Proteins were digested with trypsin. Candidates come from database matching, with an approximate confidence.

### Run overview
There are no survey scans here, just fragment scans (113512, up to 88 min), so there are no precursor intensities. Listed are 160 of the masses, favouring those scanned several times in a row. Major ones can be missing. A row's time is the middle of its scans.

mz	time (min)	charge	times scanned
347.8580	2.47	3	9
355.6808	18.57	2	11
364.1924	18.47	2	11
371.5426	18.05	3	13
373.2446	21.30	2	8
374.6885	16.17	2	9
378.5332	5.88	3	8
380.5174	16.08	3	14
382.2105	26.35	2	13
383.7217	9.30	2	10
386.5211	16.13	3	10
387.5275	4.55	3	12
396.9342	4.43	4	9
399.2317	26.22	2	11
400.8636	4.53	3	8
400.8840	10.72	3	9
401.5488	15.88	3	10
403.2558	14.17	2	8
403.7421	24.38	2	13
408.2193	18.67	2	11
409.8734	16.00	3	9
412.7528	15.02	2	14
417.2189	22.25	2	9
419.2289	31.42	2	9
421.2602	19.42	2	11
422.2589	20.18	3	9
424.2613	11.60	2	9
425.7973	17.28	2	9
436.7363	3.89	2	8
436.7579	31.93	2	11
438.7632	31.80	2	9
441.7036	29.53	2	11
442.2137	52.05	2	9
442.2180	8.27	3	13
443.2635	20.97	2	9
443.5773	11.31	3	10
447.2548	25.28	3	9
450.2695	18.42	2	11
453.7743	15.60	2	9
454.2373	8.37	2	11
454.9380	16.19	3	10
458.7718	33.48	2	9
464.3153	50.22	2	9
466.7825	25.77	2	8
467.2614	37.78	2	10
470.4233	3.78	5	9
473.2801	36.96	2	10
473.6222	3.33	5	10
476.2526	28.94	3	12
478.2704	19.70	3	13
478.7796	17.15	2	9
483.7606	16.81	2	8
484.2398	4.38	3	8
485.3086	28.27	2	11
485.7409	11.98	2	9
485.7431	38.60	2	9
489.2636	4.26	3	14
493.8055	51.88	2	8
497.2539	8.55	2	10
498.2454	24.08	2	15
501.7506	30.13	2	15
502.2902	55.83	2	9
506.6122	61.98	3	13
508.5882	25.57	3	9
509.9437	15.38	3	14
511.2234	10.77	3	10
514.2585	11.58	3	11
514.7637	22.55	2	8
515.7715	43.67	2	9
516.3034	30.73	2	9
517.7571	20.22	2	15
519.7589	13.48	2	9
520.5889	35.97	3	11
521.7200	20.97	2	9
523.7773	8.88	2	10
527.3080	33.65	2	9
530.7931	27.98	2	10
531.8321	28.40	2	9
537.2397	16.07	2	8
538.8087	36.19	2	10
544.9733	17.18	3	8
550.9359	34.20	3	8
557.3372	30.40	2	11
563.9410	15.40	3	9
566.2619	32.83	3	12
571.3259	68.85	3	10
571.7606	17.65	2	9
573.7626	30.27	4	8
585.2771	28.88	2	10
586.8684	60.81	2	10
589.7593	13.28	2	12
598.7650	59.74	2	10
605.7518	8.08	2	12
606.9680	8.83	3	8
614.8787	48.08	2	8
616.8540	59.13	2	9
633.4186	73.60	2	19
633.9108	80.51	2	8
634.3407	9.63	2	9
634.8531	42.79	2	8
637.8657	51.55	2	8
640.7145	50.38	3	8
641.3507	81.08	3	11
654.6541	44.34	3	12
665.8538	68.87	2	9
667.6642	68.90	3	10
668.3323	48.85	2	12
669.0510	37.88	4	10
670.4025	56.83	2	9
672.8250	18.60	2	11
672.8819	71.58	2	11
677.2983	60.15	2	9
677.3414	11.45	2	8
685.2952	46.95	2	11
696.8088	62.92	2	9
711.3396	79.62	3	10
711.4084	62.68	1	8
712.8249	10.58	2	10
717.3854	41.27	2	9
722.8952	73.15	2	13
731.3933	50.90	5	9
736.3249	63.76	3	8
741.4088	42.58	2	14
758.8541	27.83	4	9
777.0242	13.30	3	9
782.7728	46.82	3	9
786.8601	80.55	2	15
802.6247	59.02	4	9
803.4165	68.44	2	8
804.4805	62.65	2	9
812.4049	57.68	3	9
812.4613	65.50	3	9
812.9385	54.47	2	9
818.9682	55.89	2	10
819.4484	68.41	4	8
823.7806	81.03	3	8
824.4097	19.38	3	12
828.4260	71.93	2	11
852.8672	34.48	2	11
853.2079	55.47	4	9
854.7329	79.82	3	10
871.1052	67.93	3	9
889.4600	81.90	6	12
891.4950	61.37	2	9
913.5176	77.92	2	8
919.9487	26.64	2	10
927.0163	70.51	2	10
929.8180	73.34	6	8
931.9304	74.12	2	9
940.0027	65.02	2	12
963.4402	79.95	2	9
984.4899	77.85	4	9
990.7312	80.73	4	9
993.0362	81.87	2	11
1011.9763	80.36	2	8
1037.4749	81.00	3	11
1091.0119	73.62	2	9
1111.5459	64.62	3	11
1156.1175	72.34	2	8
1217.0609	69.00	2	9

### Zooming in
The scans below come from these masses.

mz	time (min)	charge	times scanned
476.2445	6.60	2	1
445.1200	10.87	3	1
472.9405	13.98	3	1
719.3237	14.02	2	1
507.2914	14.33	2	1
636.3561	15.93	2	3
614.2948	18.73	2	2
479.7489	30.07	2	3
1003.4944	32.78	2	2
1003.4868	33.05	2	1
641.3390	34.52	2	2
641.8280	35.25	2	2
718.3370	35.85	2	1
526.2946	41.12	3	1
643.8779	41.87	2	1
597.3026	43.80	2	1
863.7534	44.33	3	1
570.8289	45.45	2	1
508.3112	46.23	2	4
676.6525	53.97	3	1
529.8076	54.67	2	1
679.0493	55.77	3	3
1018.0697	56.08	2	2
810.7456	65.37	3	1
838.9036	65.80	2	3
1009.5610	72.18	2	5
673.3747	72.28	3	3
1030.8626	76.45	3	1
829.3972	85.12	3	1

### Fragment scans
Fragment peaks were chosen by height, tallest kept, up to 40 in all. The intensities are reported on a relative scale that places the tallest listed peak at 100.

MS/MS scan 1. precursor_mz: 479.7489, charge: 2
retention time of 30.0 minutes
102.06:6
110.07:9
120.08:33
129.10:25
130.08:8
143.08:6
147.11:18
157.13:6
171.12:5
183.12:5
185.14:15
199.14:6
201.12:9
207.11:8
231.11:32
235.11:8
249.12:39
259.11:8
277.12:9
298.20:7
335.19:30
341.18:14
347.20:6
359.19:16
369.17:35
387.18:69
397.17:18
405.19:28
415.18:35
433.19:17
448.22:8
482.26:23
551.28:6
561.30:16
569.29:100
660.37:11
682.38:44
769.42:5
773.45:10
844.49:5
What it could be: {"EFISFSTK": 0.99}
Ion assignments:
102.06:6 "a(1)"
110.07:9 "n/a"
120.08:33 "imm F"
129.10:25 "y(1)-H2O"
130.08:8 "n/a"
143.08:6 "n/a"
147.11:18 "y(1)"
157.13:6 "n/a"
171.12:5 "n/a"
183.12:5 "n/a"
185.14:15 "n/a"
199.14:6 "n/a"
201.12:9 "internal IS"
207.11:8 "internal SF-CO"
231.11:32 "n/a"
235.11:8 "internal SF"
249.12:39 "a(2)"
259.11:8 "b(2)-H2O"
277.12:9 "b(2)"
298.20:7 "n/a"
335.19:30 "y(3)"
341.18:14 "n/a"
347.20:6 "n/a"
359.19:16 "n/a"
369.17:35 "n/a"
387.18:69 "n/a"
397.17:18 "n/a"
405.19:28 "n/a"
415.18:35 "n/a"
433.19:17 "n/a"
448.22:8 "n/a"
482.26:23 "y(4)"
551.28:6 "y(5)-H2O"
561.30:16 "n/a"
569.29:100 "y(5)"
660.37:11 "n/a"
682.38:44 "y(6)"
769.42:5 "n/a"
773.45:10 "n/a"
844.49:5 "n/a"

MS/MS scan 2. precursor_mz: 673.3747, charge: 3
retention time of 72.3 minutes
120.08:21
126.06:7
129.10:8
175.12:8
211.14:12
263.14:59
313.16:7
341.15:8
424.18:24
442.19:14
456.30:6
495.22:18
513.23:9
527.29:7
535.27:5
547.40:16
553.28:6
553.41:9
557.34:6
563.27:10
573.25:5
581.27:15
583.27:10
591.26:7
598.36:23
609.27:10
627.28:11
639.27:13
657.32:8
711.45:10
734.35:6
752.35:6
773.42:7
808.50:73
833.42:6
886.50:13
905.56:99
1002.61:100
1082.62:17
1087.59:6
What it could be: {"(pyro)-QTGATASGIFVPPPIAAPAIR": 0.99}
Ion assignments:
120.08:21 "imm F"
126.06:7 "n/a"
129.10:8 "n/a"
175.12:8 "y(1)"
211.14:12 "internal PI"
263.14:59 "n/a"
313.16:7 "n/a"
341.15:8 "b(4)"
424.18:24 "b(5)-H2O"
442.19:14 "b(5)"
456.30:6 "y(4)"
495.22:18 "b(6)-H2O"
513.23:9 "b(6)"
527.29:7 "n/a"
535.27:5 "n/a"
547.40:16 "n/a"
553.28:6 "n/a"
553.41:9 "n/a"
557.34:6 "n/a"
563.27:10 "n/a"
573.25:5 "n/a"
581.27:15 "n/a"
583.27:10 "n/a"
591.26:7 "n/a"
598.36:23 "n/a"
609.27:10 "n/a"
627.28:11 "n/a"
639.27:13 "b(8)-H2O"
657.32:8 "n/a"
711.45:10 "y(7)"
734.35:6 "n/a"
752.35:6 "b(9)-H2O"
773.42:7 "n/a"
808.50:73 "y(8)"
833.42:6 "n/a"
886.50:13 "n/a"
905.56:99 "y(9)"
1002.61:100 "y(10)"
1082.62:17 "n/a"
1087.59:6 "n/a"

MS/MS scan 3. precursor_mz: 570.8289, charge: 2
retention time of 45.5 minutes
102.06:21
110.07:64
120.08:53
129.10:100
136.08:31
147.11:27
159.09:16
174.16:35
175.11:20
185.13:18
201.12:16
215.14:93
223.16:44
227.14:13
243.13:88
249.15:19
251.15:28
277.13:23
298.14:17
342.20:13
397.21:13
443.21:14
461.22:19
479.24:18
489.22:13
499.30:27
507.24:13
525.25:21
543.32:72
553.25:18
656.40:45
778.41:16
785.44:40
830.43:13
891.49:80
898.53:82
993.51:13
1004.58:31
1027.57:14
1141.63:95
What it could be: {"LELELPEAVK": 0.99}
Ion assignments:
102.06:21 "imm E"
110.07:64 "n/a"
120.08:53 "n/a"
129.10:100 "n/a"
136.08:31 "n/a"
147.11:27 "y(1)"
159.09:16 "n/a"
174.16:35 "n/a"
175.11:20 "n/a"
185.13:18 "n/a"
201.12:16 "n/a"
215.14:93 "a(2)"
223.16:44 "n/a"
227.14:13 "n/a"
243.13:88 "b(2)"
249.15:19 "n/a"
251.15:28 "n/a"
277.13:23 "n/a"
298.14:17 "internal PEA"
342.20:13 "n/a"
397.21:13 "internal PEAV"
443.21:14 "n/a"
461.22:19 "n/a"
479.24:18 "n/a"
489.22:13 "n/a"
499.30:27 "n/a"
507.24:13 "n/a"
525.25:21 "n/a"
543.32:72 "y(5)"
553.25:18 "n/a"
656.40:45 "y(6)"
778.41:16 "n/a"
785.44:40 "y(7)"
830.43:13 "n/a"
891.49:80 "n/a"
898.53:82 "y(8)"
993.51:13 "n/a"
1004.58:31 "n/a"
1027.57:14 "y(9)"
1141.63:95 "n/a"

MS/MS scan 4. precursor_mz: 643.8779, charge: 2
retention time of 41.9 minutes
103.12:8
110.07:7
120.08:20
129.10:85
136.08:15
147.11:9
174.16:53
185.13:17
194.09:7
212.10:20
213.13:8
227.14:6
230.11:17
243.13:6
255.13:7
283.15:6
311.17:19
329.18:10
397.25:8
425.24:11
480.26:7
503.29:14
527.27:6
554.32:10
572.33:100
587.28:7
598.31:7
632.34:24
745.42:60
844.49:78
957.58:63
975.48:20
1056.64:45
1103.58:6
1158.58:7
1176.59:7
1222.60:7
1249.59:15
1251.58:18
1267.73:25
What it could be: {"QTVIVIENLTR selected as M+1": 0.99}
Ion assignments:
103.12:8 "n/a"
110.07:7 "n/a"
120.08:20 "n/a"
129.10:85 "n/a"
136.08:15 "n/a"
147.11:9 "n/a"
174.16:53 "n/a"
185.13:17 "n/a"
194.09:7 "n/a"
212.10:20 "b(2)-H2O"
213.13:8 "n/a"
227.14:6 "n/a"
230.11:17 "b(2)"
243.13:6 "n/a"
255.13:7 "n/a"
283.15:6 "n/a"
311.17:19 "b(3)-H2O"
329.18:10 "b(3)"
397.25:8 "n/a"
425.24:11 "b(4)-NH3"
480.26:7 "n/a"
503.29:14 "y(4)"
527.27:6 "n/a"
554.32:10 "n/a"
572.33:100 "n/a"
587.28:7 "n/a"
598.31:7 "n/a"
632.34:24 "y(5)"
745.42:60 "y(6)"
844.49:78 "y(7)"
957.58:63 "y(8)"
975.48:20 "n/a"
1056.64:45 "y(9)"
1103.58:6 "n/a"
1158.58:7 "n/a"
1176.59:7 "n/a"
1222.60:7 "n/a"
1249.59:15 "n/a"
1251.58:18 "n/a"
1267.73:25 "n/a"

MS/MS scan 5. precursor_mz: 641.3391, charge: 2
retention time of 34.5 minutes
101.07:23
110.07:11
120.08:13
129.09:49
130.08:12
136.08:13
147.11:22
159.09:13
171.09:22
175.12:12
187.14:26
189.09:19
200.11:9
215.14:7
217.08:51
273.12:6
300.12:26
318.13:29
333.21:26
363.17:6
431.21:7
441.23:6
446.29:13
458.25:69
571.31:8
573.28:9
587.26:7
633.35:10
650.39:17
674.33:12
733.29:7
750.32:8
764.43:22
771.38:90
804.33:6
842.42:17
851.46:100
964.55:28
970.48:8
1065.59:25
What it could be: {"TDTLSNGFISVK": 0.99}
Ion assignments:
101.07:23 "n/a"
110.07:11 "n/a"
120.08:13 "imm F"
129.09:49 "n/a"
130.08:12 "n/a"
136.08:13 "n/a"
147.11:22 "y(1)"
159.09:13 "n/a"
171.09:22 "n/a"
175.12:12 "n/a"
187.14:26 "n/a"
189.09:19 "a(2)"
200.11:9 "n/a"
215.14:7 "internal TL"
217.08:51 "b(2)"
273.12:6 "n/a"
300.12:26 "b(3)-H2O"
318.13:29 "b(3)"
333.21:26 "y(3)"
363.17:6 "n/a"
431.21:7 "n/a"
441.23:6 "n/a"
446.29:13 "y(4)"
458.25:69 "n/a"
571.31:8 "n/a"
573.28:9 "n/a"
587.26:7 "n/a"
633.35:10 "y(6)-NH3"
650.39:17 "y(6)"
674.33:12 "n/a"
733.29:7 "n/a"
750.32:8 "n/a"
764.43:22 "y(7)"
771.38:90 "n/a"
804.33:6 "n/a"
842.42:17 "n/a"
851.46:100 "y(8)"
964.55:28 "y(9)"
970.48:8 "n/a"
1065.59:25 "y(10)"

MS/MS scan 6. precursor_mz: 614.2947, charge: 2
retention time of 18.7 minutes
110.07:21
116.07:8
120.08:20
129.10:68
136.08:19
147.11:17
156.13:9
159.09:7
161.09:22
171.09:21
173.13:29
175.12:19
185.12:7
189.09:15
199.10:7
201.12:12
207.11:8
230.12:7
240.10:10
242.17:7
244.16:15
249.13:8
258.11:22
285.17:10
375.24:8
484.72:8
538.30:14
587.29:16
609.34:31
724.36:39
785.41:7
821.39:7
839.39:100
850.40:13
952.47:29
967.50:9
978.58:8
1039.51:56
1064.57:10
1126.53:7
What it could be: {"TSSIDDAYSLR": 0.99}
Ion assignments:
110.07:21 "n/a"
116.07:8 "n/a"
120.08:20 "n/a"
129.10:68 "n/a"
136.08:19 "imm Y"
147.11:17 "n/a"
156.13:9 "n/a"
159.09:7 "n/a"
161.09:22 "a(2)"
171.09:21 "n/a"
173.13:29 "internal SI-CO"
175.12:19 "n/a"
185.12:7 "n/a"
189.09:15 "b(2)"
199.10:7 "n/a"
201.12:12 "internal SI"
207.11:8 "n/a"
230.12:7 "n/a"
240.10:10 "n/a"
242.17:7 "n/a"
244.16:15 "n/a"
249.13:8 "n/a"
258.11:22 "b(3)-H2O"
285.17:10 "n/a"
375.24:8 "y(3)"
484.72:8 "n/a"
538.30:14 "y(4)"
587.29:16 "n/a"
609.34:31 "y(5)"
724.36:39 "y(6)"
785.41:7 "n/a"
821.39:7 "n/a"
839.39:100 "y(7)"
850.40:13 "n/a"
952.47:29 "y(8)"
967.50:9 "n/a"
978.58:8 "n/a"
1039.51:56 "y(9)"
1064.57:10 "n/a"
1126.53:7 "y(10)"

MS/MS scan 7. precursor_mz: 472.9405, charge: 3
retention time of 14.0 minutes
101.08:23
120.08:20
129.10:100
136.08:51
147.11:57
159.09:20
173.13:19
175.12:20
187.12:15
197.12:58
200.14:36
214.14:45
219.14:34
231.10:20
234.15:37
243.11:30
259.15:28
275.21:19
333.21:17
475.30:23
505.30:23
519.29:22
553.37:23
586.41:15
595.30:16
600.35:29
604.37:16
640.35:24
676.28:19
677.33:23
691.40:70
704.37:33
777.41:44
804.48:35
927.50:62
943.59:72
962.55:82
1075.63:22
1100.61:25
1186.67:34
What it could be: {"NISPLIHHITNR selected as M+2": 0.50}
Ion assignments:
101.08:23 "n/a"
120.08:20 "n/a"
129.10:100 "n/a"
136.08:51 "n/a"
147.11:57 "n/a"
159.09:20 "n/a"
173.13:19 "n/a"
175.12:20 "y(1)"
187.12:15 "n/a"
197.12:58 "n/a"
200.14:36 "a(2)"
214.14:45 "n/a"
219.14:34 "n/a"
231.10:20 "n/a"
234.15:37 "n/a"
243.11:30 "n/a"
259.15:28 "n/a"
275.21:19 "n/a"
333.21:17 "n/a"
475.30:23 "n/a"
505.30:23 "n/a"
519.29:22 "n/a"
553.37:23 "n/a"
586.41:15 "n/a"
595.30:16 "n/a"
600.35:29 "n/a"
604.37:16 "n/a"
640.35:24 "y(5)"
676.28:19 "n/a"
677.33:23 "n/a"
691.40:70 "n/a"
704.37:33 "n/a"
777.41:44 "y(6)"
804.48:35 "n/a"
927.50:62 "n/a"
943.59:72 "n/a"
962.55:82 "n/a"
1075.63:22 "n/a"
1100.61:25 "n/a"
1186.67:34 "n/a"

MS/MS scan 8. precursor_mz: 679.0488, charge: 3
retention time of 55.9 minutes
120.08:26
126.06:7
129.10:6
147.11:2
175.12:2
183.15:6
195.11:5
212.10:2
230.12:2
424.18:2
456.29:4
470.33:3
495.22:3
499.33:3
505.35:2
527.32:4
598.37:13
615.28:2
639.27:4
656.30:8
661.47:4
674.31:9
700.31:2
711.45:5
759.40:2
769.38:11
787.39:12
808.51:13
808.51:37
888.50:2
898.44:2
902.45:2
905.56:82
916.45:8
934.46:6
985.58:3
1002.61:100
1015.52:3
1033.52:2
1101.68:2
Relative to scan 2, the neutral mass is about 17.02 Da heavier. The peaks in common include scan 2's y(1), y(4), y(7), y(8), y(9) and y(10).
What it could be: {"QTGATASGIFVPPPIAAPAIR": 0.99}
Ion assignments:
120.08:26 "imm F"
126.06:7 "n/a"
129.10:6 "n/a"
147.11:2 "n/a"
175.12:2 "y(1)"
183.15:6 "n/a"
195.11:5 "internal PP"
212.10:2 "b(2)-H2O"
230.12:2 "n/a"
424.18:2 "n/a"
456.29:4 "y(4)"
470.33:3 "n/a"
495.22:3 "n/a"
499.33:3 "n/a"
505.35:2 "n/a"
527.32:4 "n/a"
598.37:13 "y(6)"
615.28:2 "n/a"
639.27:4 "n/a"
656.30:8 "b(8)-H2O"
661.47:4 "n/a"
674.31:9 "b(8)"
700.31:2 "n/a"
711.45:5 "y(7)"
759.40:2 "a(9)"
769.38:11 "b(9)-H2O"
787.39:12 "b(9)"
808.51:13 "y(8)"
808.51:37 "n/a"
888.50:2 "n/a"
898.44:2 "n/a"
902.45:2 "n/a"
905.56:82 "y(9)"
916.45:8 "b(10)-H2O"
934.46:6 "b(10)"
985.58:3 "y(10)-NH3"
1002.61:100 "y(10)"
1015.52:3 "b(11)-H2O"
1033.52:2 "b(11)"
1101.68:2 "y(11)"

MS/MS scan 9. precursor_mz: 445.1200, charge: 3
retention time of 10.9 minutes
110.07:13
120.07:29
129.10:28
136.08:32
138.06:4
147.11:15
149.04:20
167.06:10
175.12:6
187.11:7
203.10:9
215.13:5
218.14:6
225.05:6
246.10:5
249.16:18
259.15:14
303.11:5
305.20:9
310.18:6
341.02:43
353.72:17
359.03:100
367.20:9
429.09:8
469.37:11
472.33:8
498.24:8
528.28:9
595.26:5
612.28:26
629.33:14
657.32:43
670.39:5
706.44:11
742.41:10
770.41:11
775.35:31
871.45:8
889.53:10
What it could be: unknown

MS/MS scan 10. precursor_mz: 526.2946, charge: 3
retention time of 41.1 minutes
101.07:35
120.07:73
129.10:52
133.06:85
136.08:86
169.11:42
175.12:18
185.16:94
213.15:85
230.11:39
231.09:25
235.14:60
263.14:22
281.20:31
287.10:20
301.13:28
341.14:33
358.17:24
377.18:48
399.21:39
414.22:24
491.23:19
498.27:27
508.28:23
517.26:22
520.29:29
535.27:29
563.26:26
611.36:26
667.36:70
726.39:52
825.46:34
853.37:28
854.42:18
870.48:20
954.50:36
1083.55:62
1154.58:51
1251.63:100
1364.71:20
What it could be: {"LVIPAEEVDLVSHR": 0.99}
Ion assignments:
101.07:35 "n/a"
120.07:73 "n/a"
129.10:52 "n/a"
133.06:85 "n/a"
136.08:86 "n/a"
169.11:42 "n/a"
175.12:18 "y(1)"
185.16:94 "n/a"
213.15:85 "n/a"
230.11:39 "n/a"
231.09:25 "n/a"
235.14:60 "n/a"
263.14:22 "n/a"
281.20:31 "n/a"
287.10:20 "n/a"
301.13:28 "n/a"
341.14:33 "n/a"
358.17:24 "n/a"
377.18:48 "n/a"
399.21:39 "y(3)"
414.22:24 "n/a"
491.23:19 "n/a"
498.27:27 "n/a"
508.28:23 "n/a"
517.26:22 "n/a"
520.29:29 "parent-H2O^3"
535.27:29 "n/a"
563.26:26 "n/a"
611.36:26 "y(5)"
667.36:70 "n/a"
726.39:52 "y(6)"
825.46:34 "y(7)"
853.37:28 "n/a"
854.42:18 "n/a"
870.48:20 "n/a"
954.50:36 "y(8)"
1083.55:62 "y(9)"
1154.58:51 "y(10)"
1251.63:100 "y(11)"
1364.71:20 "y(12)"

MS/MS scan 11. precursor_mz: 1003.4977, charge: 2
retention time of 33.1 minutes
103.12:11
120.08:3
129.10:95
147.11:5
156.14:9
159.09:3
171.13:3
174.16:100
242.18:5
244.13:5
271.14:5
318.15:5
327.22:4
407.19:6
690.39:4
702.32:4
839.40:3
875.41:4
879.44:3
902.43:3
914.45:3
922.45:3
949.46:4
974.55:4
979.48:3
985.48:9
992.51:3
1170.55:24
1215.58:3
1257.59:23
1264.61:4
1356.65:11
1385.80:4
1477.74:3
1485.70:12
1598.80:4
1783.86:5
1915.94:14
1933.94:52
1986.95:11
What it could be: {"YTAAIEVSPSNAVYYSNR selected as M+1": 0.90}
Ion assignments:
103.12:11 "n/a"
120.08:3 "n/a"
129.10:95 "n/a"
147.11:5 "n/a"
156.14:9 "n/a"
159.09:3 "n/a"
171.13:3 "n/a"
174.16:100 "n/a"
242.18:5 "n/a"
244.13:5 "n/a"
271.14:5 "n/a"
318.15:5 "b(3)-H2O"
327.22:4 "n/a"
407.19:6 "b(4)"
690.39:4 "n/a"
702.32:4 "y(5)"
839.40:3 "n/a"
875.41:4 "n/a"
879.44:3 "n/a"
902.43:3 "n/a"
914.45:3 "n/a"
922.45:3 "n/a"
949.46:4 "n/a"
974.55:4 "n/a"
979.48:3 "n/a"
985.48:9 "n/a"
992.51:3 "n/a"
1170.55:24 "y(10)"
1215.58:3 "n/a"
1257.59:23 "y(11)"
1264.61:4 "n/a"
1356.65:11 "y(12)"
1385.80:4 "n/a"
1477.74:3 "n/a"
1485.70:12 "y(13)"
1598.80:4 "n/a"
1783.86:5 "n/a"
1915.94:14 "n/a"
1933.94:52 "n/a"
1986.95:11 "n/a"

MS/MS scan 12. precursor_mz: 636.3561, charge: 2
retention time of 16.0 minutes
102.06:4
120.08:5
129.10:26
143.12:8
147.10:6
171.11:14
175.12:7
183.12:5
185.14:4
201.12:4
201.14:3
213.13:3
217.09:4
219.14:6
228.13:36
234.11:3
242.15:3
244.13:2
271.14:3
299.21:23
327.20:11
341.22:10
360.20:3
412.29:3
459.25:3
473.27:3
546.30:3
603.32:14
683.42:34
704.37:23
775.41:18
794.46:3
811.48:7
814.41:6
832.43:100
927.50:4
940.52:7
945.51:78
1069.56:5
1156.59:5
What it could be: {"VAGVLGATGSVGQR": 0.99}
Ion assignments:
102.06:4 "n/a"
120.08:5 "n/a"
129.10:26 "n/a"
143.12:8 "a(2)"
147.10:6 "n/a"
171.11:14 "n/a"
175.12:7 "y(1)"
183.12:5 "n/a"
185.14:4 "n/a"
201.12:4 "n/a"
201.14:3 "n/a"
213.13:3 "n/a"
217.09:4 "n/a"
219.14:6 "n/a"
228.13:36 "b(3)"
234.11:3 "n/a"
242.15:3 "n/a"
244.13:2 "n/a"
271.14:3 "n/a"
299.21:23 "a(4)"
327.20:11 "b(4)"
341.22:10 "internal AGVL"
360.20:3 "y(3)"
412.29:3 "n/a"
459.25:3 "n/a"
473.27:3 "n/a"
546.30:3 "y(5)"
603.32:14 "y(6)"
683.42:34 "n/a"
704.37:23 "y(7)"
775.41:18 "y(8)"
794.46:3 "n/a"
811.48:7 "n/a"
814.41:6 "y(9)-H2O"
832.43:100 "y(9)"
927.50:4 "y(10)-H2O"
940.52:7 "n/a"
945.51:78 "y(10)"
1069.56:5 "n/a"
1156.59:5 "n/a"

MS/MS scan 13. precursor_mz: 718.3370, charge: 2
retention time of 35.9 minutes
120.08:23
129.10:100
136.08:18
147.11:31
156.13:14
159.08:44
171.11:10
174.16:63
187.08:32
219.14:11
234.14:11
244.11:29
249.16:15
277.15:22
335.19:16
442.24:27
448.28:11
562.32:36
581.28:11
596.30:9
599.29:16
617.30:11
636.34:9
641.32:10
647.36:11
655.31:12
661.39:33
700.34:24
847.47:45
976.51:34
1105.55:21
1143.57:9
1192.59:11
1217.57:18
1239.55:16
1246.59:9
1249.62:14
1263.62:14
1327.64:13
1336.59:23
What it could be: {"DAGSEEWVNLTSK": 0.99}
Ion assignments:
120.08:23 "n/a"
129.10:100 "y(1)-H2O"
136.08:18 "n/a"
147.11:31 "y(1)"
156.13:14 "n/a"
159.08:44 "n/a"
171.11:10 "n/a"
174.16:63 "n/a"
187.08:32 "n/a"
219.14:11 "n/a"
234.14:11 "y(2)"
244.11:29 "n/a"
249.16:15 "n/a"
277.15:22 "n/a"
335.19:16 "y(3)"
442.24:27 "n/a"
448.28:11 "y(4)"
562.32:36 "y(5)"
581.28:11 "n/a"
596.30:9 "n/a"
599.29:16 "n/a"
617.30:11 "n/a"
636.34:9 "n/a"
641.32:10 "n/a"
647.36:11 "n/a"
655.31:12 "n/a"
661.39:33 "y(6)"
700.34:24 "n/a"
847.47:45 "y(7)"
976.51:34 "y(8)"
1105.55:21 "y(9)"
1143.57:9 "n/a"
1192.59:11 "y(10)"
1217.57:18 "n/a"
1239.55:16 "n/a"
1246.59:9 "n/a"
1249.62:14 "y(11)"
1263.62:14 "n/a"
1327.64:13 "n/a"
1336.59:23 "n/a"

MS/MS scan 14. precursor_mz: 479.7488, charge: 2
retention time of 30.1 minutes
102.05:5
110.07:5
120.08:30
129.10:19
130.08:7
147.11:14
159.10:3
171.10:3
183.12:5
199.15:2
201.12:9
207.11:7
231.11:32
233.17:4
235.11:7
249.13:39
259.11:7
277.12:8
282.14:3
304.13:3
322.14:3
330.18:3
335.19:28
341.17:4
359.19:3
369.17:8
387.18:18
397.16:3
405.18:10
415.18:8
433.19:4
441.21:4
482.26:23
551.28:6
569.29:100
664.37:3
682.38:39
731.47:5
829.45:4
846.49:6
The same precursor as scan 1 and at about the same time. Shared peaks include that scan's b(2), y(1), y(3), y(4), y(5) and y(6).
What it could be: {"EFISFSTK": 0.99}
Ion assignments:
102.05:5 "a(1)"
110.07:5 "n/a"
120.08:30 "imm F"
129.10:19 "y(1)-H2O"
130.08:7 "n/a"
147.11:14 "y(1)"
159.10:3 "n/a"
171.10:3 "n/a"
183.12:5 "n/a"
199.15:2 "n/a"
201.12:9 "internal IS"
207.11:7 "internal SF-CO"
231.11:32 "n/a"
233.17:4 "n/a"
235.11:7 "internal SF"
249.13:39 "a(2)"
259.11:7 "b(2)-H2O"
277.12:8 "b(2)"
282.14:3 "n/a"
304.13:3 "internal SFS-H2O"
322.14:3 "internal SFS"
330.18:3 "n/a"
335.19:28 "y(3)"
341.17:4 "n/a"
359.19:3 "n/a"
369.17:8 "n/a"
387.18:18 "n/a"
397.16:3 "n/a"
405.18:10 "n/a"
415.18:8 "n/a"
433.19:4 "n/a"
441.21:4 "n/a"
482.26:23 "y(4)"
551.28:6 "y(5)-H2O"
569.29:100 "y(5)"
664.37:3 "y(6)-H2O"
682.38:39 "y(6)"
731.47:5 "n/a"
829.45:4 "y(7)"
846.49:6 "n/a"

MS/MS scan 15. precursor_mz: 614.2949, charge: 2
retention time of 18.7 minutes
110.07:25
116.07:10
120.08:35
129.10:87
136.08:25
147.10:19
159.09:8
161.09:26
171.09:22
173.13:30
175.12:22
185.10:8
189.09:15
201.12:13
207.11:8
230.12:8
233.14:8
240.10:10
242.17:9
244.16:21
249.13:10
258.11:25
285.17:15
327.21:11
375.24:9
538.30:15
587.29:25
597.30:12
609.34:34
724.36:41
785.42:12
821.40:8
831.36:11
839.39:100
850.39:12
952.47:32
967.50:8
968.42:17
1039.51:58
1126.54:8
Same precursor as scan 6 and at about the same time. Shared peaks include that scan's y(3), y(4), y(5), y(6), y(7), y(8), y(9) and y(10).
What it could be: {"TSSIDDAYSLR": 0.99}
Ion assignments:
110.07:25 "n/a"
116.07:10 "n/a"
120.08:35 "n/a"
129.10:87 "n/a"
136.08:25 "imm Y"
147.10:19 "n/a"
159.09:8 "n/a"
161.09:26 "a(2)"
171.09:22 "n/a"
173.13:30 "internal SI-CO"
175.12:22 "y(1)"
185.10:8 "n/a"
189.09:15 "b(2)"
201.12:13 "internal SI"
207.11:8 "n/a"
230.12:8 "n/a"
233.14:8 "n/a"
240.10:10 "n/a"
242.17:9 "n/a"
244.16:21 "n/a"
249.13:10 "n/a"
258.11:25 "b(3)-H2O"
285.17:15 "n/a"
327.21:11 "n/a"
375.24:9 "y(3)"
538.30:15 "y(4)"
587.29:25 "n/a"
597.30:12 "n/a"
609.34:34 "y(5)"
724.36:41 "y(6)"
785.42:12 "n/a"
821.40:8 "n/a"
831.36:11 "n/a"
839.39:100 "y(7)"
850.39:12 "n/a"
952.47:32 "y(8)"
967.50:8 "n/a"
968.42:17 "n/a"
1039.51:58 "y(9)"
1126.54:8 "y(10)"

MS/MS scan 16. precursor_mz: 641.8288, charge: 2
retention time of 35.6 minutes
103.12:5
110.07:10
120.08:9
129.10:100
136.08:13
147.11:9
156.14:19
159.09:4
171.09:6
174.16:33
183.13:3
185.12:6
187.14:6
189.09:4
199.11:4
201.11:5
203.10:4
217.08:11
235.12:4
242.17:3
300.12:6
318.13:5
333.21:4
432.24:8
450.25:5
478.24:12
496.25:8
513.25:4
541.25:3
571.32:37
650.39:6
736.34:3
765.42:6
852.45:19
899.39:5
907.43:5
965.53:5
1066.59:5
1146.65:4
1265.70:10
Relative to scan 5, this peptide measures about 0.98 Da heavier. Shared peaks include that scan's b(2), b(3), y(1), y(3) and y(6). Shifted by that mass: scan 5's y(7) to 765.42, y(8) to 852.45, y(9) to 965.53, y(10) to 1066.59.
What it could be: {"TDTLSN(deam)GFISVK": 0.99}
Ion assignments:
103.12:5 "n/a"
110.07:10 "n/a"
120.08:9 "imm F"
129.10:100 "y(1)-H2O"
136.08:13 "n/a"
147.11:9 "y(1)"
156.14:19 "n/a"
159.09:4 "n/a"
171.09:6 "n/a"
174.16:33 "n/a"
183.13:3 "n/a"
185.12:6 "n/a"
187.14:6 "n/a"
189.09:4 "a(2)"
199.11:4 "n/a"
201.11:5 "n/a"
203.10:4 "n/a"
217.08:11 "b(2)"
235.12:4 "n/a"
242.17:3 "n/a"
300.12:6 "b(3)-H2O"
318.13:5 "b(3)"
333.21:4 "y(3)"
432.24:8 "n/a"
450.25:5 "n/a"
478.24:12 "n/a"
496.25:8 "n/a"
513.25:4 "n/a"
541.25:3 "n/a"
571.32:37 "n/a"
650.39:6 "y(6)"
736.34:3 "n/a"
765.42:6 "y(7)"
852.45:19 "y(8)"
899.39:5 "n/a"
907.43:5 "n/a"
965.53:5 "y(9)"
1066.59:5 "y(10)"
1146.65:4 "n/a"
1265.70:10 "n/a"

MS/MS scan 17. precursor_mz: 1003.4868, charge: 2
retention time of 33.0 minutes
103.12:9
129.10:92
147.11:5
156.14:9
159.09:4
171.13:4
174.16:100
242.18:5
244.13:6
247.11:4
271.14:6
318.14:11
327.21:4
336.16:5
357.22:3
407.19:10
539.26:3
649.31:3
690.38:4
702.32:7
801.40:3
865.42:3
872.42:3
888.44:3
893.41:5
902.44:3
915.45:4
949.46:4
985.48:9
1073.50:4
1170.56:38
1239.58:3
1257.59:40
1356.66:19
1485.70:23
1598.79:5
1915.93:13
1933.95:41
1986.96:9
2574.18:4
What it could be: {"YTAAIEVSPSNAVYYSNR selected as M+1": 0.99}
Ion assignments:
103.12:9 "n/a"
129.10:92 "n/a"
147.11:5 "n/a"
156.14:9 "n/a"
159.09:4 "n/a"
171.13:4 "n/a"
174.16:100 "n/a"
242.18:5 "n/a"
244.13:6 "n/a"
247.11:4 "b(2)-H2O"
271.14:6 "n/a"
318.14:11 "b(3)-H2O"
327.21:4 "n/a"
336.16:5 "b(3)"
357.22:3 "n/a"
407.19:10 "b(4)"
539.26:3 "y(4)"
649.31:3 "b(6)"
690.38:4 "n/a"
702.32:7 "y(5)"
801.40:3 "y(6)"
865.42:3 "n/a"
872.42:3 "y(7)"
888.44:3 "n/a"
893.41:5 "n/a"
902.44:3 "n/a"
915.45:4 "n/a"
949.46:4 "n/a"
985.48:9 "n/a"
1073.50:4 "y(9)"
1170.56:38 "y(10)"
1239.58:3 "y(11)-H2O"
1257.59:40 "y(11)"
1356.66:19 "y(12)"
1485.70:23 "y(13)"
1598.79:5 "y(14)"
1915.93:13 "n/a"
1933.95:41 "n/a"
1986.96:9 "n/a"
2574.18:4 "n/a"

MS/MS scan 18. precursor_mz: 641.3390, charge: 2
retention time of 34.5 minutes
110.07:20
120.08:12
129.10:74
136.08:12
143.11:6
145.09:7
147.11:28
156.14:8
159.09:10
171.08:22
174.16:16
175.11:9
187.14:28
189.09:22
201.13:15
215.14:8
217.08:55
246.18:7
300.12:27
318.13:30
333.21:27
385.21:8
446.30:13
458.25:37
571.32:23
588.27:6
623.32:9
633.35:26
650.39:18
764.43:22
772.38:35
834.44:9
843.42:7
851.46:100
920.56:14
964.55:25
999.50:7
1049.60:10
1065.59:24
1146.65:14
Same precursor as scan 5 and at about the same time. Shared peaks include that scan's y(1), y(3), y(4), y(6), y(7), y(8), y(9) and y(10).
What it could be: {"TDTLSNGFISVK": 0.99}
Ion assignments:
110.07:20 "n/a"
120.08:12 "imm F"
129.10:74 "n/a"
136.08:12 "n/a"
143.11:6 "n/a"
145.09:7 "n/a"
147.11:28 "y(1)"
156.14:8 "n/a"
159.09:10 "n/a"
171.08:22 "n/a"
174.16:16 "n/a"
175.11:9 "n/a"
187.14:28 "n/a"
189.09:22 "a(2)"
201.13:15 "n/a"
215.14:8 "internal TL"
217.08:55 "b(2)"
246.18:7 "y(2)"
300.12:27 "b(3)-H2O"
318.13:30 "b(3)"
333.21:27 "y(3)"
385.21:8 "n/a"
446.30:13 "y(4)"
458.25:37 "n/a"
571.32:23 "n/a"
588.27:6 "n/a"
623.32:9 "n/a"
633.35:26 "n/a"
650.39:18 "y(6)"
764.43:22 "y(7)"
772.38:35 "n/a"
834.44:9 "y(8)-NH3"
843.42:7 "n/a"
851.46:100 "y(8)"
920.56:14 "n/a"
964.55:25 "y(9)"
999.50:7 "n/a"
1049.60:10 "n/a"
1065.59:24 "y(10)"
1146.65:14 "n/a"

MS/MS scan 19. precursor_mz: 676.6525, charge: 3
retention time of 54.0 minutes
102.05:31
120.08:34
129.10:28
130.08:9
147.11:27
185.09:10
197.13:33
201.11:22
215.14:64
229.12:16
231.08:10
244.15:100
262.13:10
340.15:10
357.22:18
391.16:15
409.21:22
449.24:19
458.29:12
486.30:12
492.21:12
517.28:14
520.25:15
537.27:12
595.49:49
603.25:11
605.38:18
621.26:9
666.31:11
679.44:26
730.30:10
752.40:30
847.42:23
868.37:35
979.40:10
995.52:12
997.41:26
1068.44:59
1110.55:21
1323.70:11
What it could be: {"LIETFNEIAEDSEQFDK": 0.99}
Ion assignments:
102.05:31 "imm E"
120.08:34 "imm F"
129.10:28 "n/a"
130.08:9 "n/a"
147.11:27 "y(1)"
185.09:10 "n/a"
197.13:33 "n/a"
201.11:22 "n/a"
215.14:64 "n/a"
229.12:16 "n/a"
231.08:10 "n/a"
244.15:100 "n/a"
262.13:10 "n/a"
340.15:10 "n/a"
357.22:18 "n/a"
391.16:15 "internal FNE"
409.21:22 "n/a"
449.24:19 "n/a"
458.29:12 "n/a"
486.30:12 "n/a"
492.21:12 "internal ETFN"
517.28:14 "n/a"
520.25:15 "n/a"
537.27:12 "y(4)"
595.49:49 "n/a"
603.25:11 "n/a"
605.38:18 "n/a"
621.26:9 "n/a"
666.31:11 "y(5)"
679.44:26 "n/a"
730.30:10 "n/a"
752.40:30 "n/a"
847.42:23 "b(7)"
868.37:35 "y(7)"
979.40:10 "y(8)-H2O"
995.52:12 "n/a"
997.41:26 "y(8)"
1068.44:59 "y(9)"
1110.55:21 "n/a"
1323.70:11 "n/a"

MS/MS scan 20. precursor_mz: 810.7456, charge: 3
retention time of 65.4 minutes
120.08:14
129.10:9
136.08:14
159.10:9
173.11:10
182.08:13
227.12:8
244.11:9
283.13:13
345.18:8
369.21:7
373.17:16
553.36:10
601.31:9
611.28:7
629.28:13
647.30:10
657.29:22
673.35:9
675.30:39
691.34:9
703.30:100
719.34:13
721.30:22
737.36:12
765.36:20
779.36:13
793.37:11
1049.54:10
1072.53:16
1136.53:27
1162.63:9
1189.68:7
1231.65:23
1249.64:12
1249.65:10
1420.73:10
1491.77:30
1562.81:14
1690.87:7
What it could be: {"APEALFHPSVLSLEAAGIDQTTY": 0.90}
Ion assignments:
120.08:14 "imm F"
129.10:9 "n/a"
136.08:14 "imm Y"
159.10:9 "n/a"
173.11:10 "n/a"
182.08:13 "y(1)"
227.12:8 "n/a"
244.11:9 "n/a"
283.13:13 "y(2)"
345.18:8 "n/a"
369.21:7 "n/a"
373.17:16 "n/a"
553.36:10 "n/a"
601.31:9 "n/a"
611.28:7 "n/a"
629.28:13 "n/a"
647.30:10 "n/a"
657.29:22 "n/a"
673.35:9 "n/a"
675.30:39 "n/a"
691.34:9 "n/a"
703.30:100 "n/a"
719.34:13 "n/a"
721.30:22 "n/a"
737.36:12 "n/a"
765.36:20 "n/a"
779.36:13 "y(7)-H2O"
793.37:11 "n/a"
1049.54:10 "b(10)"
1072.53:16 "n/a"
1136.53:27 "n/a"
1162.63:9 "b(11)"
1189.68:7 "n/a"
1231.65:23 "b(12)-H2O"
1249.64:12 "n/a"
1249.65:10 "b(12)"
1420.73:10 "n/a"
1491.77:30 "b(14)"
1562.81:14 "b(15)"
1690.87:7 "b(17)"

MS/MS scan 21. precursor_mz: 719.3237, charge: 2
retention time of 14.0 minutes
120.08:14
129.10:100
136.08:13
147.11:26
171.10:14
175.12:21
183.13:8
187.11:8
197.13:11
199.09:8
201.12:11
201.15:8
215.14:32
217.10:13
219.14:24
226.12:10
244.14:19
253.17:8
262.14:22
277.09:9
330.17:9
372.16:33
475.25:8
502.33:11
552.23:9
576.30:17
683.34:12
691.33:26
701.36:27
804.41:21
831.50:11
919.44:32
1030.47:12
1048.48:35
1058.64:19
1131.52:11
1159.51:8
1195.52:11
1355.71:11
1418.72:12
What it could be: {"EIM(ox)EDLDTNVDK": 0.99}
Ion assignments:
120.08:14 "n/a"
129.10:100 "n/a"
136.08:13 "n/a"
147.11:26 "y(1)"
171.10:14 "n/a"
175.12:21 "n/a"
183.13:8 "n/a"
187.11:8 "n/a"
197.13:11 "n/a"
199.09:8 "n/a"
201.12:11 "n/a"
201.15:8 "n/a"
215.14:32 "a(2)"
217.10:13 "n/a"
219.14:24 "n/a"
226.12:10 "n/a"
244.14:19 "n/a"
253.17:8 "n/a"
262.14:22 "y(2)"
277.09:9 "n/a"
330.17:9 "internal LDT"
372.16:33 "b(3)-H2O"
475.25:8 "y(4)"
502.33:11 "n/a"
552.23:9 "n/a"
576.30:17 "y(5)"
683.34:12 "n/a"
691.33:26 "y(6)"
701.36:27 "n/a"
804.41:21 "y(7)"
831.50:11 "n/a"
919.44:32 "y(8)"
1030.47:12 "y(9)-H2O"
1048.48:35 "y(9)"
1058.64:19 "n/a"
1131.52:11 "y(10)-CH4SO"
1159.51:8 "n/a"
1195.52:11 "y(10)"
1355.71:11 "n/a"
1418.72:12 "n/a"

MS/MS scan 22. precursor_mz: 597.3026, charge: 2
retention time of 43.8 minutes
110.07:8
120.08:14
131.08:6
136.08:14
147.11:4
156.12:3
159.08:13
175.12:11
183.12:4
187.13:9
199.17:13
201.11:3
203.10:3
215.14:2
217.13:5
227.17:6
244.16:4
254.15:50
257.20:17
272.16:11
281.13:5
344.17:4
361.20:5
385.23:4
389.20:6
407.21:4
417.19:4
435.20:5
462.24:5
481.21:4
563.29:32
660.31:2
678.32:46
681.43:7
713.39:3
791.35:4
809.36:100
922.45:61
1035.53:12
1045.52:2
What it could be: {"GTLLMDTTWR": 0.99}
Ion assignments:
110.07:8 "n/a"
120.08:14 "n/a"
131.08:6 "a(2)"
136.08:14 "n/a"
147.11:4 "n/a"
156.12:3 "n/a"
159.08:13 "n/a"
175.12:11 "y(1)"
183.12:4 "n/a"
187.13:9 "n/a"
199.17:13 "n/a"
201.11:3 "n/a"
203.10:3 "internal TT"
215.14:2 "internal TL"
217.13:5 "n/a"
227.17:6 "internal LL"
244.16:4 "a(3)"
254.15:50 "b(3)-H2O"
257.20:17 "n/a"
272.16:11 "b(3)"
281.13:5 "n/a"
344.17:4 "y(2)-NH3"
361.20:5 "y(2)"
385.23:4 "n/a"
389.20:6 "n/a"
407.21:4 "n/a"
417.19:4 "n/a"
435.20:5 "n/a"
462.24:5 "y(3)"
481.21:4 "n/a"
563.29:32 "y(4)"
660.31:2 "y(5)-H2O"
678.32:46 "y(5)"
681.43:7 "n/a"
713.39:3 "n/a"
791.35:4 "y(6)-H2O"
809.36:100 "y(6)"
922.45:61 "y(7)"
1035.53:12 "y(8)"
1045.52:2 "n/a"

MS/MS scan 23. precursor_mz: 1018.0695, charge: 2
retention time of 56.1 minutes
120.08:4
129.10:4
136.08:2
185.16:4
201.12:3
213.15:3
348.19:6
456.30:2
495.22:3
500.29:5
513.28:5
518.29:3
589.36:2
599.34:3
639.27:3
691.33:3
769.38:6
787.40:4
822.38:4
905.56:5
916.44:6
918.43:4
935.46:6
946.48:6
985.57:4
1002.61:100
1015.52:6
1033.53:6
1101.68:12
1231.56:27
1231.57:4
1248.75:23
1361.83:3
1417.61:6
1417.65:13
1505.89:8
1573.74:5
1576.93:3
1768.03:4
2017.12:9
The same neutral mass as scan 8, at another charge and at about the same time. Shared peaks include scan 8's b(9), b(11), y(4), y(9), y(10) and y(11).
What it could be: {"QTGATASGIFVPPPIAAPAIR": 0.90}
Ion assignments:
120.08:4 "imm F"
129.10:4 "n/a"
136.08:2 "n/a"
185.16:4 "n/a"
201.12:3 "n/a"
213.15:3 "n/a"
348.19:6 "n/a"
456.30:2 "y(4)"
495.22:3 "n/a"
500.29:5 "n/a"
513.28:5 "n/a"
518.29:3 "n/a"
589.36:2 "n/a"
599.34:3 "n/a"
639.27:3 "n/a"
691.33:3 "n/a"
769.38:6 "b(9)-H2O"
787.40:4 "b(9)"
822.38:4 "n/a"
905.56:5 "y(9)"
916.44:6 "n/a"
918.43:4 "n/a"
935.46:6 "n/a"
946.48:6 "n/a"
985.57:4 "n/a"
1002.61:100 "y(10)"
1015.52:6 "b(11)-H2O"
1033.53:6 "b(11)"
1101.68:12 "y(11)"
1231.56:27 "n/a"
1231.57:4 "n/a"
1248.75:23 "y(12)"
1361.83:3 "y(13)"
1417.61:6 "n/a"
1417.65:13 "n/a"
1505.89:8 "y(15)"
1573.74:5 "n/a"
1576.93:3 "y(16)"
1768.03:4 "n/a"
2017.12:9 "n/a"

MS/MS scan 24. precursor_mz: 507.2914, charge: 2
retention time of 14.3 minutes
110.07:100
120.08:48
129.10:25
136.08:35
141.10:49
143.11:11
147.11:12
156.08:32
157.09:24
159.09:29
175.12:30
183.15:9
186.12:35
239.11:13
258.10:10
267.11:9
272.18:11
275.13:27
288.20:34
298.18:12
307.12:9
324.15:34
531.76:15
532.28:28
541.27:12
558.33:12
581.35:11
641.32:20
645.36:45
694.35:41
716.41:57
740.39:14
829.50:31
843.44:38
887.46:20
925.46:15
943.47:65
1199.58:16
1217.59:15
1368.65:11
What it could be: {"SPLASAIAQR": 0.99}
Ion assignments:
110.07:100 "n/a"
120.08:48 "n/a"
129.10:25 "n/a"
136.08:35 "n/a"
141.10:49 "n/a"
143.11:11 "n/a"
147.11:12 "n/a"
156.08:32 "n/a"
157.09:24 "a(2)"
159.09:29 "n/a"
175.12:30 "y(1)"
183.15:9 "n/a"
186.12:35 "n/a"
239.11:13 "n/a"
258.10:10 "n/a"
267.11:9 "n/a"
272.18:11 "n/a"
275.13:27 "n/a"
288.20:34 "n/a"
298.18:12 "b(3)"
307.12:9 "n/a"
324.15:34 "n/a"
531.76:15 "n/a"
532.28:28 "n/a"
541.27:12 "n/a"
558.33:12 "y(5)"
581.35:11 "n/a"
641.32:20 "n/a"
645.36:45 "y(6)"
694.35:41 "n/a"
716.41:57 "y(7)"
740.39:14 "n/a"
829.50:31 "y(8)"
843.44:38 "n/a"
887.46:20 "n/a"
925.46:15 "n/a"
943.47:65 "n/a"
1199.58:16 "n/a"
1217.59:15 "n/a"
1368.65:11 "n/a"

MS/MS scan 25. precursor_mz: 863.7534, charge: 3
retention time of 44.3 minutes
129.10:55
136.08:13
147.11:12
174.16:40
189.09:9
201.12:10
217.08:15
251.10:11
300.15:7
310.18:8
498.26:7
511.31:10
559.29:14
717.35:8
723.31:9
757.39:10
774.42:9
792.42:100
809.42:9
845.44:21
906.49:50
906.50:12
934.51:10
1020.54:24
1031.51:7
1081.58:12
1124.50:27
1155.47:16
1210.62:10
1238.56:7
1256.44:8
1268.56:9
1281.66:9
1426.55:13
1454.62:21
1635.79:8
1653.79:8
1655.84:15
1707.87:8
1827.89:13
What it could be: {"SENPSAHPDGYLADINPDSVVVYK selected as M+2": 0.90}
Ion assignments:
129.10:55 "y(1)-H2O"
136.08:13 "imm Y"
147.11:12 "y(1)"
174.16:40 "n/a"
189.09:9 "a(2)"
201.12:10 "n/a"
217.08:15 "b(2)"
251.10:11 "n/a"
300.15:7 "n/a"
310.18:8 "y(2)"
498.26:7 "n/a"
511.31:10 "n/a"
559.29:14 "n/a"
717.35:8 "n/a"
723.31:9 "b(7)"
757.39:10 "n/a"
774.42:9 "n/a"
792.42:100 "y(7)-NH3"
809.42:9 "n/a"
845.44:21 "n/a"
906.49:50 "y(8)"
906.50:12 "n/a"
934.51:10 "n/a"
1020.54:24 "y(9)"
1031.51:7 "n/a"
1081.58:12 "n/a"
1124.50:27 "n/a"
1155.47:16 "b(11)"
1210.62:10 "n/a"
1238.56:7 "n/a"
1256.44:8 "n/a"
1268.56:9 "b(12)"
1281.66:9 "n/a"
1426.55:13 "n/a"
1454.62:21 "b(14)"
1635.79:8 "n/a"
1653.79:8 "n/a"
1655.84:15 "n/a"
1707.87:8 "n/a"
1827.89:13 "n/a"

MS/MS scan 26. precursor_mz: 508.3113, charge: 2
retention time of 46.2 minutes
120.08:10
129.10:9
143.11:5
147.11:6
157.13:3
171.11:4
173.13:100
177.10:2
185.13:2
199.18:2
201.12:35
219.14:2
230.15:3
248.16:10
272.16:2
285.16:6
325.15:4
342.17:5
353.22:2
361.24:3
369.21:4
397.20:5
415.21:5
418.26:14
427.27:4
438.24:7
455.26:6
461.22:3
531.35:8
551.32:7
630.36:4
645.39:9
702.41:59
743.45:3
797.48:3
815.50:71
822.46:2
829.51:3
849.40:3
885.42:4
What it could be: {"SLLGNLGITK": 0.99}
Ion assignments:
120.08:10 "n/a"
129.10:9 "y(1)-H2O"
143.11:5 "n/a"
147.11:6 "y(1)"
157.13:3 "n/a"
171.11:4 "internal LG"
173.13:100 "a(2)"
177.10:2 "n/a"
185.13:2 "n/a"
199.18:2 "n/a"
201.12:35 "b(2)"
219.14:2 "n/a"
230.15:3 "y(2)-H2O"
248.16:10 "y(2)"
272.16:2 "internal GIT"
285.16:6 "internal LGN"
325.15:4 "n/a"
342.17:5 "internal GNLG"
353.22:2 "b(4)-H2O"
361.24:3 "y(3)"
369.21:4 "n/a"
397.20:5 "n/a"
415.21:5 "n/a"
418.26:14 "y(4)"
427.27:4 "n/a"
438.24:7 "n/a"
455.26:6 "n/a"
461.22:3 "n/a"
531.35:8 "y(5)"
551.32:7 "n/a"
630.36:4 "n/a"
645.39:9 "y(6)"
702.41:59 "y(7)"
743.45:3 "n/a"
797.48:3 "y(8)-H2O"
815.50:71 "y(8)"
822.46:2 "n/a"
829.51:3 "n/a"
849.40:3 "n/a"
885.42:4 "n/a"

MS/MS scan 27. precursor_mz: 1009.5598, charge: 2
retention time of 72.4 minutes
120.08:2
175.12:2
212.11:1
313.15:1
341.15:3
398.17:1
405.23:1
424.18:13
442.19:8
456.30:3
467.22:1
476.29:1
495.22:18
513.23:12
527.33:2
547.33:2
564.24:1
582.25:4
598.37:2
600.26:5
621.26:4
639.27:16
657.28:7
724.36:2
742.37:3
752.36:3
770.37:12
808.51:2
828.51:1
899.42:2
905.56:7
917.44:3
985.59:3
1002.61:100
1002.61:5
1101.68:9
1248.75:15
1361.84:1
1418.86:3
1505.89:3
Same neutral mass as scan 2, at another charge and at about the same time. Recurring here: that scan's b(4), b(5), b(6), y(1), y(4), y(8), y(9) and y(10).
What it could be: {"(pyro)-QTGATASGIFVPPPIAAPAIR": 0.99}
Ion assignments:
120.08:2 "imm F"
175.12:2 "y(1)"
212.11:1 "n/a"
313.15:1 "a(4)"
341.15:3 "b(4)"
398.17:1 "n/a"
405.23:1 "n/a"
424.18:13 "b(5)-H2O"
442.19:8 "b(5)"
456.30:3 "y(4)"
467.22:1 "n/a"
476.29:1 "internal PPPIA"
495.22:18 "b(6)-H2O"
513.23:12 "b(6)"
527.33:2 "y(5)"
547.33:2 "internal PPPIAA"
564.24:1 "n/a"
582.25:4 "b(7)-H2O"
598.37:2 "y(6)"
600.26:5 "b(7)"
621.26:4 "n/a"
639.27:16 "b(8)-H2O"
657.28:7 "b(8)"
724.36:2 "n/a"
742.37:3 "a(9)"
752.36:3 "b(9)-H2O"
770.37:12 "b(9)"
808.51:2 "y(8)"
828.51:1 "n/a"
899.42:2 "b(10)-H2O"
905.56:7 "y(9)"
917.44:3 "b(10)"
985.59:3 "y(10)-NH3"
1002.61:100 "y(10)"
1002.61:5 "n/a"
1101.68:9 "y(11)"
1248.75:15 "y(12)"
1361.84:1 "y(13)"
1418.86:3 "y(14)"
1505.89:3 "y(15)"

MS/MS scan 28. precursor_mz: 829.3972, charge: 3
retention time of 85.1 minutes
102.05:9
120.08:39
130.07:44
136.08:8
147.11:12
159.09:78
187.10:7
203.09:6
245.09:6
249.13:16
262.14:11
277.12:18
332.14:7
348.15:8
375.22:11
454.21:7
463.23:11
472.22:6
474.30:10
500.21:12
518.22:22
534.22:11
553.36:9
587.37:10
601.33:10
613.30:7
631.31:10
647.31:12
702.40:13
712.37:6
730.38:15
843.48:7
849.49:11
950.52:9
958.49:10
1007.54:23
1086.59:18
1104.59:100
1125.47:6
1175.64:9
What it could be: {"FEAADIFSDEWAPGTFDIVLDK": 0.99}
Ion assignments:
102.05:9 "imm E"
120.08:39 "imm F"
130.07:44 "n/a"
136.08:8 "n/a"
147.11:12 "y(1)"
159.09:78 "imm W"
187.10:7 "n/a"
203.09:6 "n/a"
245.09:6 "n/a"
249.13:16 "a(2)"
262.14:11 "y(2)"
277.12:18 "b(2)"
332.14:7 "n/a"
348.15:8 "b(3)"
375.22:11 "y(3)"
454.21:7 "n/a"
463.23:11 "n/a"
472.22:6 "n/a"
474.30:10 "y(4)"
500.21:12 "n/a"
518.22:22 "internal PGTFD"
534.22:11 "b(5)"
553.36:9 "n/a"
587.37:10 "y(5)"
601.33:10 "n/a"
613.30:7 "n/a"
631.31:10 "internal PGTFDI"
647.31:12 "b(6)"
702.40:13 "y(6)"
712.37:6 "n/a"
730.38:15 "n/a"
843.48:7 "n/a"
849.49:11 "n/a"
950.52:9 "y(8)"
958.49:10 "n/a"
1007.54:23 "y(9)"
1086.59:18 "y(10)-H2O"
1104.59:100 "y(10)"
1125.47:6 "b(10)"
1175.64:9 "y(11)"

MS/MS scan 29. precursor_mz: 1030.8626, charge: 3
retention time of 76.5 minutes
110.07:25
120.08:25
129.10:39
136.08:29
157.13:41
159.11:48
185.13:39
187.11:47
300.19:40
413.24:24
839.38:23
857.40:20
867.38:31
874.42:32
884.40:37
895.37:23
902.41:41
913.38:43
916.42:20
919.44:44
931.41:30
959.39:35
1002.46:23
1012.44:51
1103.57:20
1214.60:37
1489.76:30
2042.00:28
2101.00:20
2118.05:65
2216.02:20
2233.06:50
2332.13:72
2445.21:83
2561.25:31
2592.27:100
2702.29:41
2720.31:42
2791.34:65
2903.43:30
What it could be: {"SVLAQFLVDAGIRPVSIASYNHLGNNDGY": 0.85}
Ion assignments:
110.07:25 "imm H"
120.08:25 "imm F"
129.10:39 "n/a"
136.08:29 "imm Y"
157.13:41 "n/a"
159.11:48 "n/a"
185.13:39 "n/a"
187.11:47 "b(2)"
300.19:40 "b(3)"
413.24:24 "n/a"
839.38:23 "n/a"
857.40:20 "n/a"
867.38:31 "n/a"
874.42:32 "n/a"
884.40:37 "n/a"
895.37:23 "n/a"
902.41:41 "n/a"
913.38:43 "n/a"
916.42:20 "n/a"
919.44:44 "n/a"
931.41:30 "n/a"
959.39:35 "n/a"
1002.46:23 "n/a"
1012.44:51 "n/a"
1103.57:20 "n/a"
1214.60:37 "y(23)-NH3^2"
1489.76:30 "n/a"
2042.00:28 "n/a"
2101.00:20 "y(20)-NH3"
2118.05:65 "y(20)"
2216.02:20 "y(21)-NH3"
2233.06:50 "y(21)"
2332.13:72 "y(22)"
2445.21:83 "y(23)"
2561.25:31 "n/a"
2592.27:100 "y(24)"
2702.29:41 "y(25)-H2O"
2720.31:42 "y(25)"
2791.34:65 "y(26)"
2903.43:30 "n/a"

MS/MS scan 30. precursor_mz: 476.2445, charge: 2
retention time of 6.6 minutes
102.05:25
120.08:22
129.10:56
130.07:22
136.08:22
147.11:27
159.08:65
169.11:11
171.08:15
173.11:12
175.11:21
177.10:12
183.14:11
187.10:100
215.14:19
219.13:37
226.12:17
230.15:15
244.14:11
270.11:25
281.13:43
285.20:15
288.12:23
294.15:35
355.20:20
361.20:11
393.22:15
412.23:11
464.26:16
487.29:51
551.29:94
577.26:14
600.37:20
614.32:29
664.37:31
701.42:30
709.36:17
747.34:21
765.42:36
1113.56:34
What it could be: {"GETLSAVM(ox)K": 0.99}
Ion assignments:
102.05:25 "imm E"
120.08:22 "n/a"
129.10:56 "n/a"
130.07:22 "n/a"
136.08:22 "n/a"
147.11:27 "n/a"
159.08:65 "a(2)"
169.11:11 "n/a"
171.08:15 "n/a"
173.11:12 "n/a"
175.11:21 "n/a"
177.10:12 "n/a"
183.14:11 "n/a"
187.10:100 "n/a"
215.14:19 "n/a"
219.13:37 "n/a"
226.12:17 "n/a"
230.15:15 "y(2)-CH4SO"
244.14:11 "n/a"
270.11:25 "b(3)-H2O"
281.13:43 "n/a"
285.20:15 "n/a"
288.12:23 "b(3)"
294.15:35 "y(2)"
355.20:20 "n/a"
361.20:11 "n/a"
393.22:15 "y(3)"
412.23:11 "n/a"
464.26:16 "y(4)"
487.29:51 "y(5)-CH4SO"
551.29:94 "y(5)"
577.26:14 "n/a"
600.37:20 "y(6)-CH4SO"
614.32:29 "n/a"
664.37:31 "y(6)"
701.42:30 "y(7)-CH4SO"
709.36:17 "n/a"
747.34:21 "n/a"
765.42:36 "y(7)"
1113.56:34 "n/a"

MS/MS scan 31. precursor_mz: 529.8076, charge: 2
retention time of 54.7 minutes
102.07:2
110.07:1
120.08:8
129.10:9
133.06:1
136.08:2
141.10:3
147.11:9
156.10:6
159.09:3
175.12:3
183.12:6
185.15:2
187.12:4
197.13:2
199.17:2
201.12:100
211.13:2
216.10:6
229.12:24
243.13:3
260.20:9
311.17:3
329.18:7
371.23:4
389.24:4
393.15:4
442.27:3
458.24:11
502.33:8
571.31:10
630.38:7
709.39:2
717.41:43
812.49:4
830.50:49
What it could be: {"DILSQLEIK": 0.99}
Ion assignments:
102.07:2 "n/a"
110.07:1 "n/a"
120.08:8 "n/a"
129.10:9 "n/a"
133.06:1 "n/a"
136.08:2 "n/a"
141.10:3 "n/a"
147.11:9 "y(1)"
156.10:6 "n/a"
159.09:3 "n/a"
175.12:3 "n/a"
183.12:6 "n/a"
185.15:2 "n/a"
187.12:4 "n/a"
197.13:2 "n/a"
199.17:2 "n/a"
201.12:100 "a(2)"
211.13:2 "n/a"
216.10:6 "internal SQ"
229.12:24 "b(2)"
243.13:3 "internal LE"
260.20:9 "y(2)"
311.17:3 "internal LSQ-H2O"
329.18:7 "internal LSQ"
371.23:4 "y(3)-H2O"
389.24:4 "y(3)"
393.15:4 "n/a"
442.27:3 "n/a"
458.24:11 "n/a"
502.33:8 "y(4)"
571.31:10 "n/a"
630.38:7 "y(5)"
709.39:2 "n/a"
717.41:43 "y(6)"
812.49:4 "y(7)-H2O"
830.50:49 "y(7)"

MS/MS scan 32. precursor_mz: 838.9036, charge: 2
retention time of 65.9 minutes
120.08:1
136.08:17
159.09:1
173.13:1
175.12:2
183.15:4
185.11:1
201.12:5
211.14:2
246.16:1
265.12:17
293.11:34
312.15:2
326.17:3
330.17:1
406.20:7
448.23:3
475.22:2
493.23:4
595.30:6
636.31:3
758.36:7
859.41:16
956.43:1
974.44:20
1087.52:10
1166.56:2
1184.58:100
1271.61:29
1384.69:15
What it could be: {"YELSPLDTYFAMAR": 0.99}
Ion assignments:
120.08:1 "imm F"
136.08:17 "imm Y"
159.09:1 "n/a"
173.13:1 "internal LS-CO"
175.12:2 "y(1)"
183.15:4 "internal PL-CO"
185.11:1 "n/a"
201.12:5 "internal LS"
211.14:2 "internal PL"
246.16:1 "y(2)"
265.12:17 "a(2)"
293.11:34 "b(2)"
312.15:2 "internal ELS-H2O"
326.17:3 "internal PLD"
330.17:1 "internal ELS"
406.20:7 "b(3)"
448.23:3 "y(4)"
475.22:2 "b(4)-H2O"
493.23:4 "b(4)"
595.30:6 "y(5)"
636.31:3 "y(11)^2"
758.36:7 "y(6)"
859.41:16 "y(7)"
956.43:1 "y(8)-H2O"
974.44:20 "y(8)"
1087.52:10 "y(9)"
1166.56:2 "y(10)-H2O"
1184.58:100 "y(10)"
1271.61:29 "y(11)"
1384.69:15 "y(12)"

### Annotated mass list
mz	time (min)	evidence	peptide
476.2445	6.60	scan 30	GETLSAVM(ox)K
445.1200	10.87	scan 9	unassigned
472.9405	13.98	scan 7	NISPLIHHITNR selected as M+2 (uncertain)
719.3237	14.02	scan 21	EIM(ox)EDLDTNVDK
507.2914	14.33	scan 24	SPLASAIAQR
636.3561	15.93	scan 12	VAGVLGATGSVGQR
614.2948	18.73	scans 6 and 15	TSSIDDAYSLR
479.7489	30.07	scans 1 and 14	EFISFSTK
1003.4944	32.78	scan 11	YTAAIEVSPSNAVYYSNR selected as M+1
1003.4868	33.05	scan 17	YTAAIEVSPSNAVYYSNR selected as M+1
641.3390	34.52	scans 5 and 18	TDTLSNGFISVK
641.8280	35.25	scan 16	TDTLSN(deam)GFISVK
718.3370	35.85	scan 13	DAGSEEWVNLTSK
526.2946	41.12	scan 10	LVIPAEEVDLVSHR
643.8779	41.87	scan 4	QTVIVIENLTR selected as M+1
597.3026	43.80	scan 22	GTLLMDTTWR
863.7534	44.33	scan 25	SENPSAHPDGYLADINPDSVVVYK selected as M+2
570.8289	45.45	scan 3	LELELPEAVK
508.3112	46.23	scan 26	SLLGNLGITK
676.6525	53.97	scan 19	LIETFNEIAEDSEQFDK
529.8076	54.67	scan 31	DILSQLEIK
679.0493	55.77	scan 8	QTGATASGIFVPPPIAAPAIR
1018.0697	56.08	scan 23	QTGATASGIFVPPPIAAPAIR
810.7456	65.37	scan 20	APEALFHPSVLSLEAAGIDQTTY
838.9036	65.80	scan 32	YELSPLDTYFAMAR
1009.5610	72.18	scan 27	(pyro)-QTGATASGIFVPPPIAAPAIR
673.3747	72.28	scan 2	(pyro)-QTGATASGIFVPPPIAAPAIR
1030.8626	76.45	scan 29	SVLAQFLVDAGIRPVSIASYNHLGNNDGY
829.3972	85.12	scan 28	FEAADIFSDEWAPGTFDIVLDK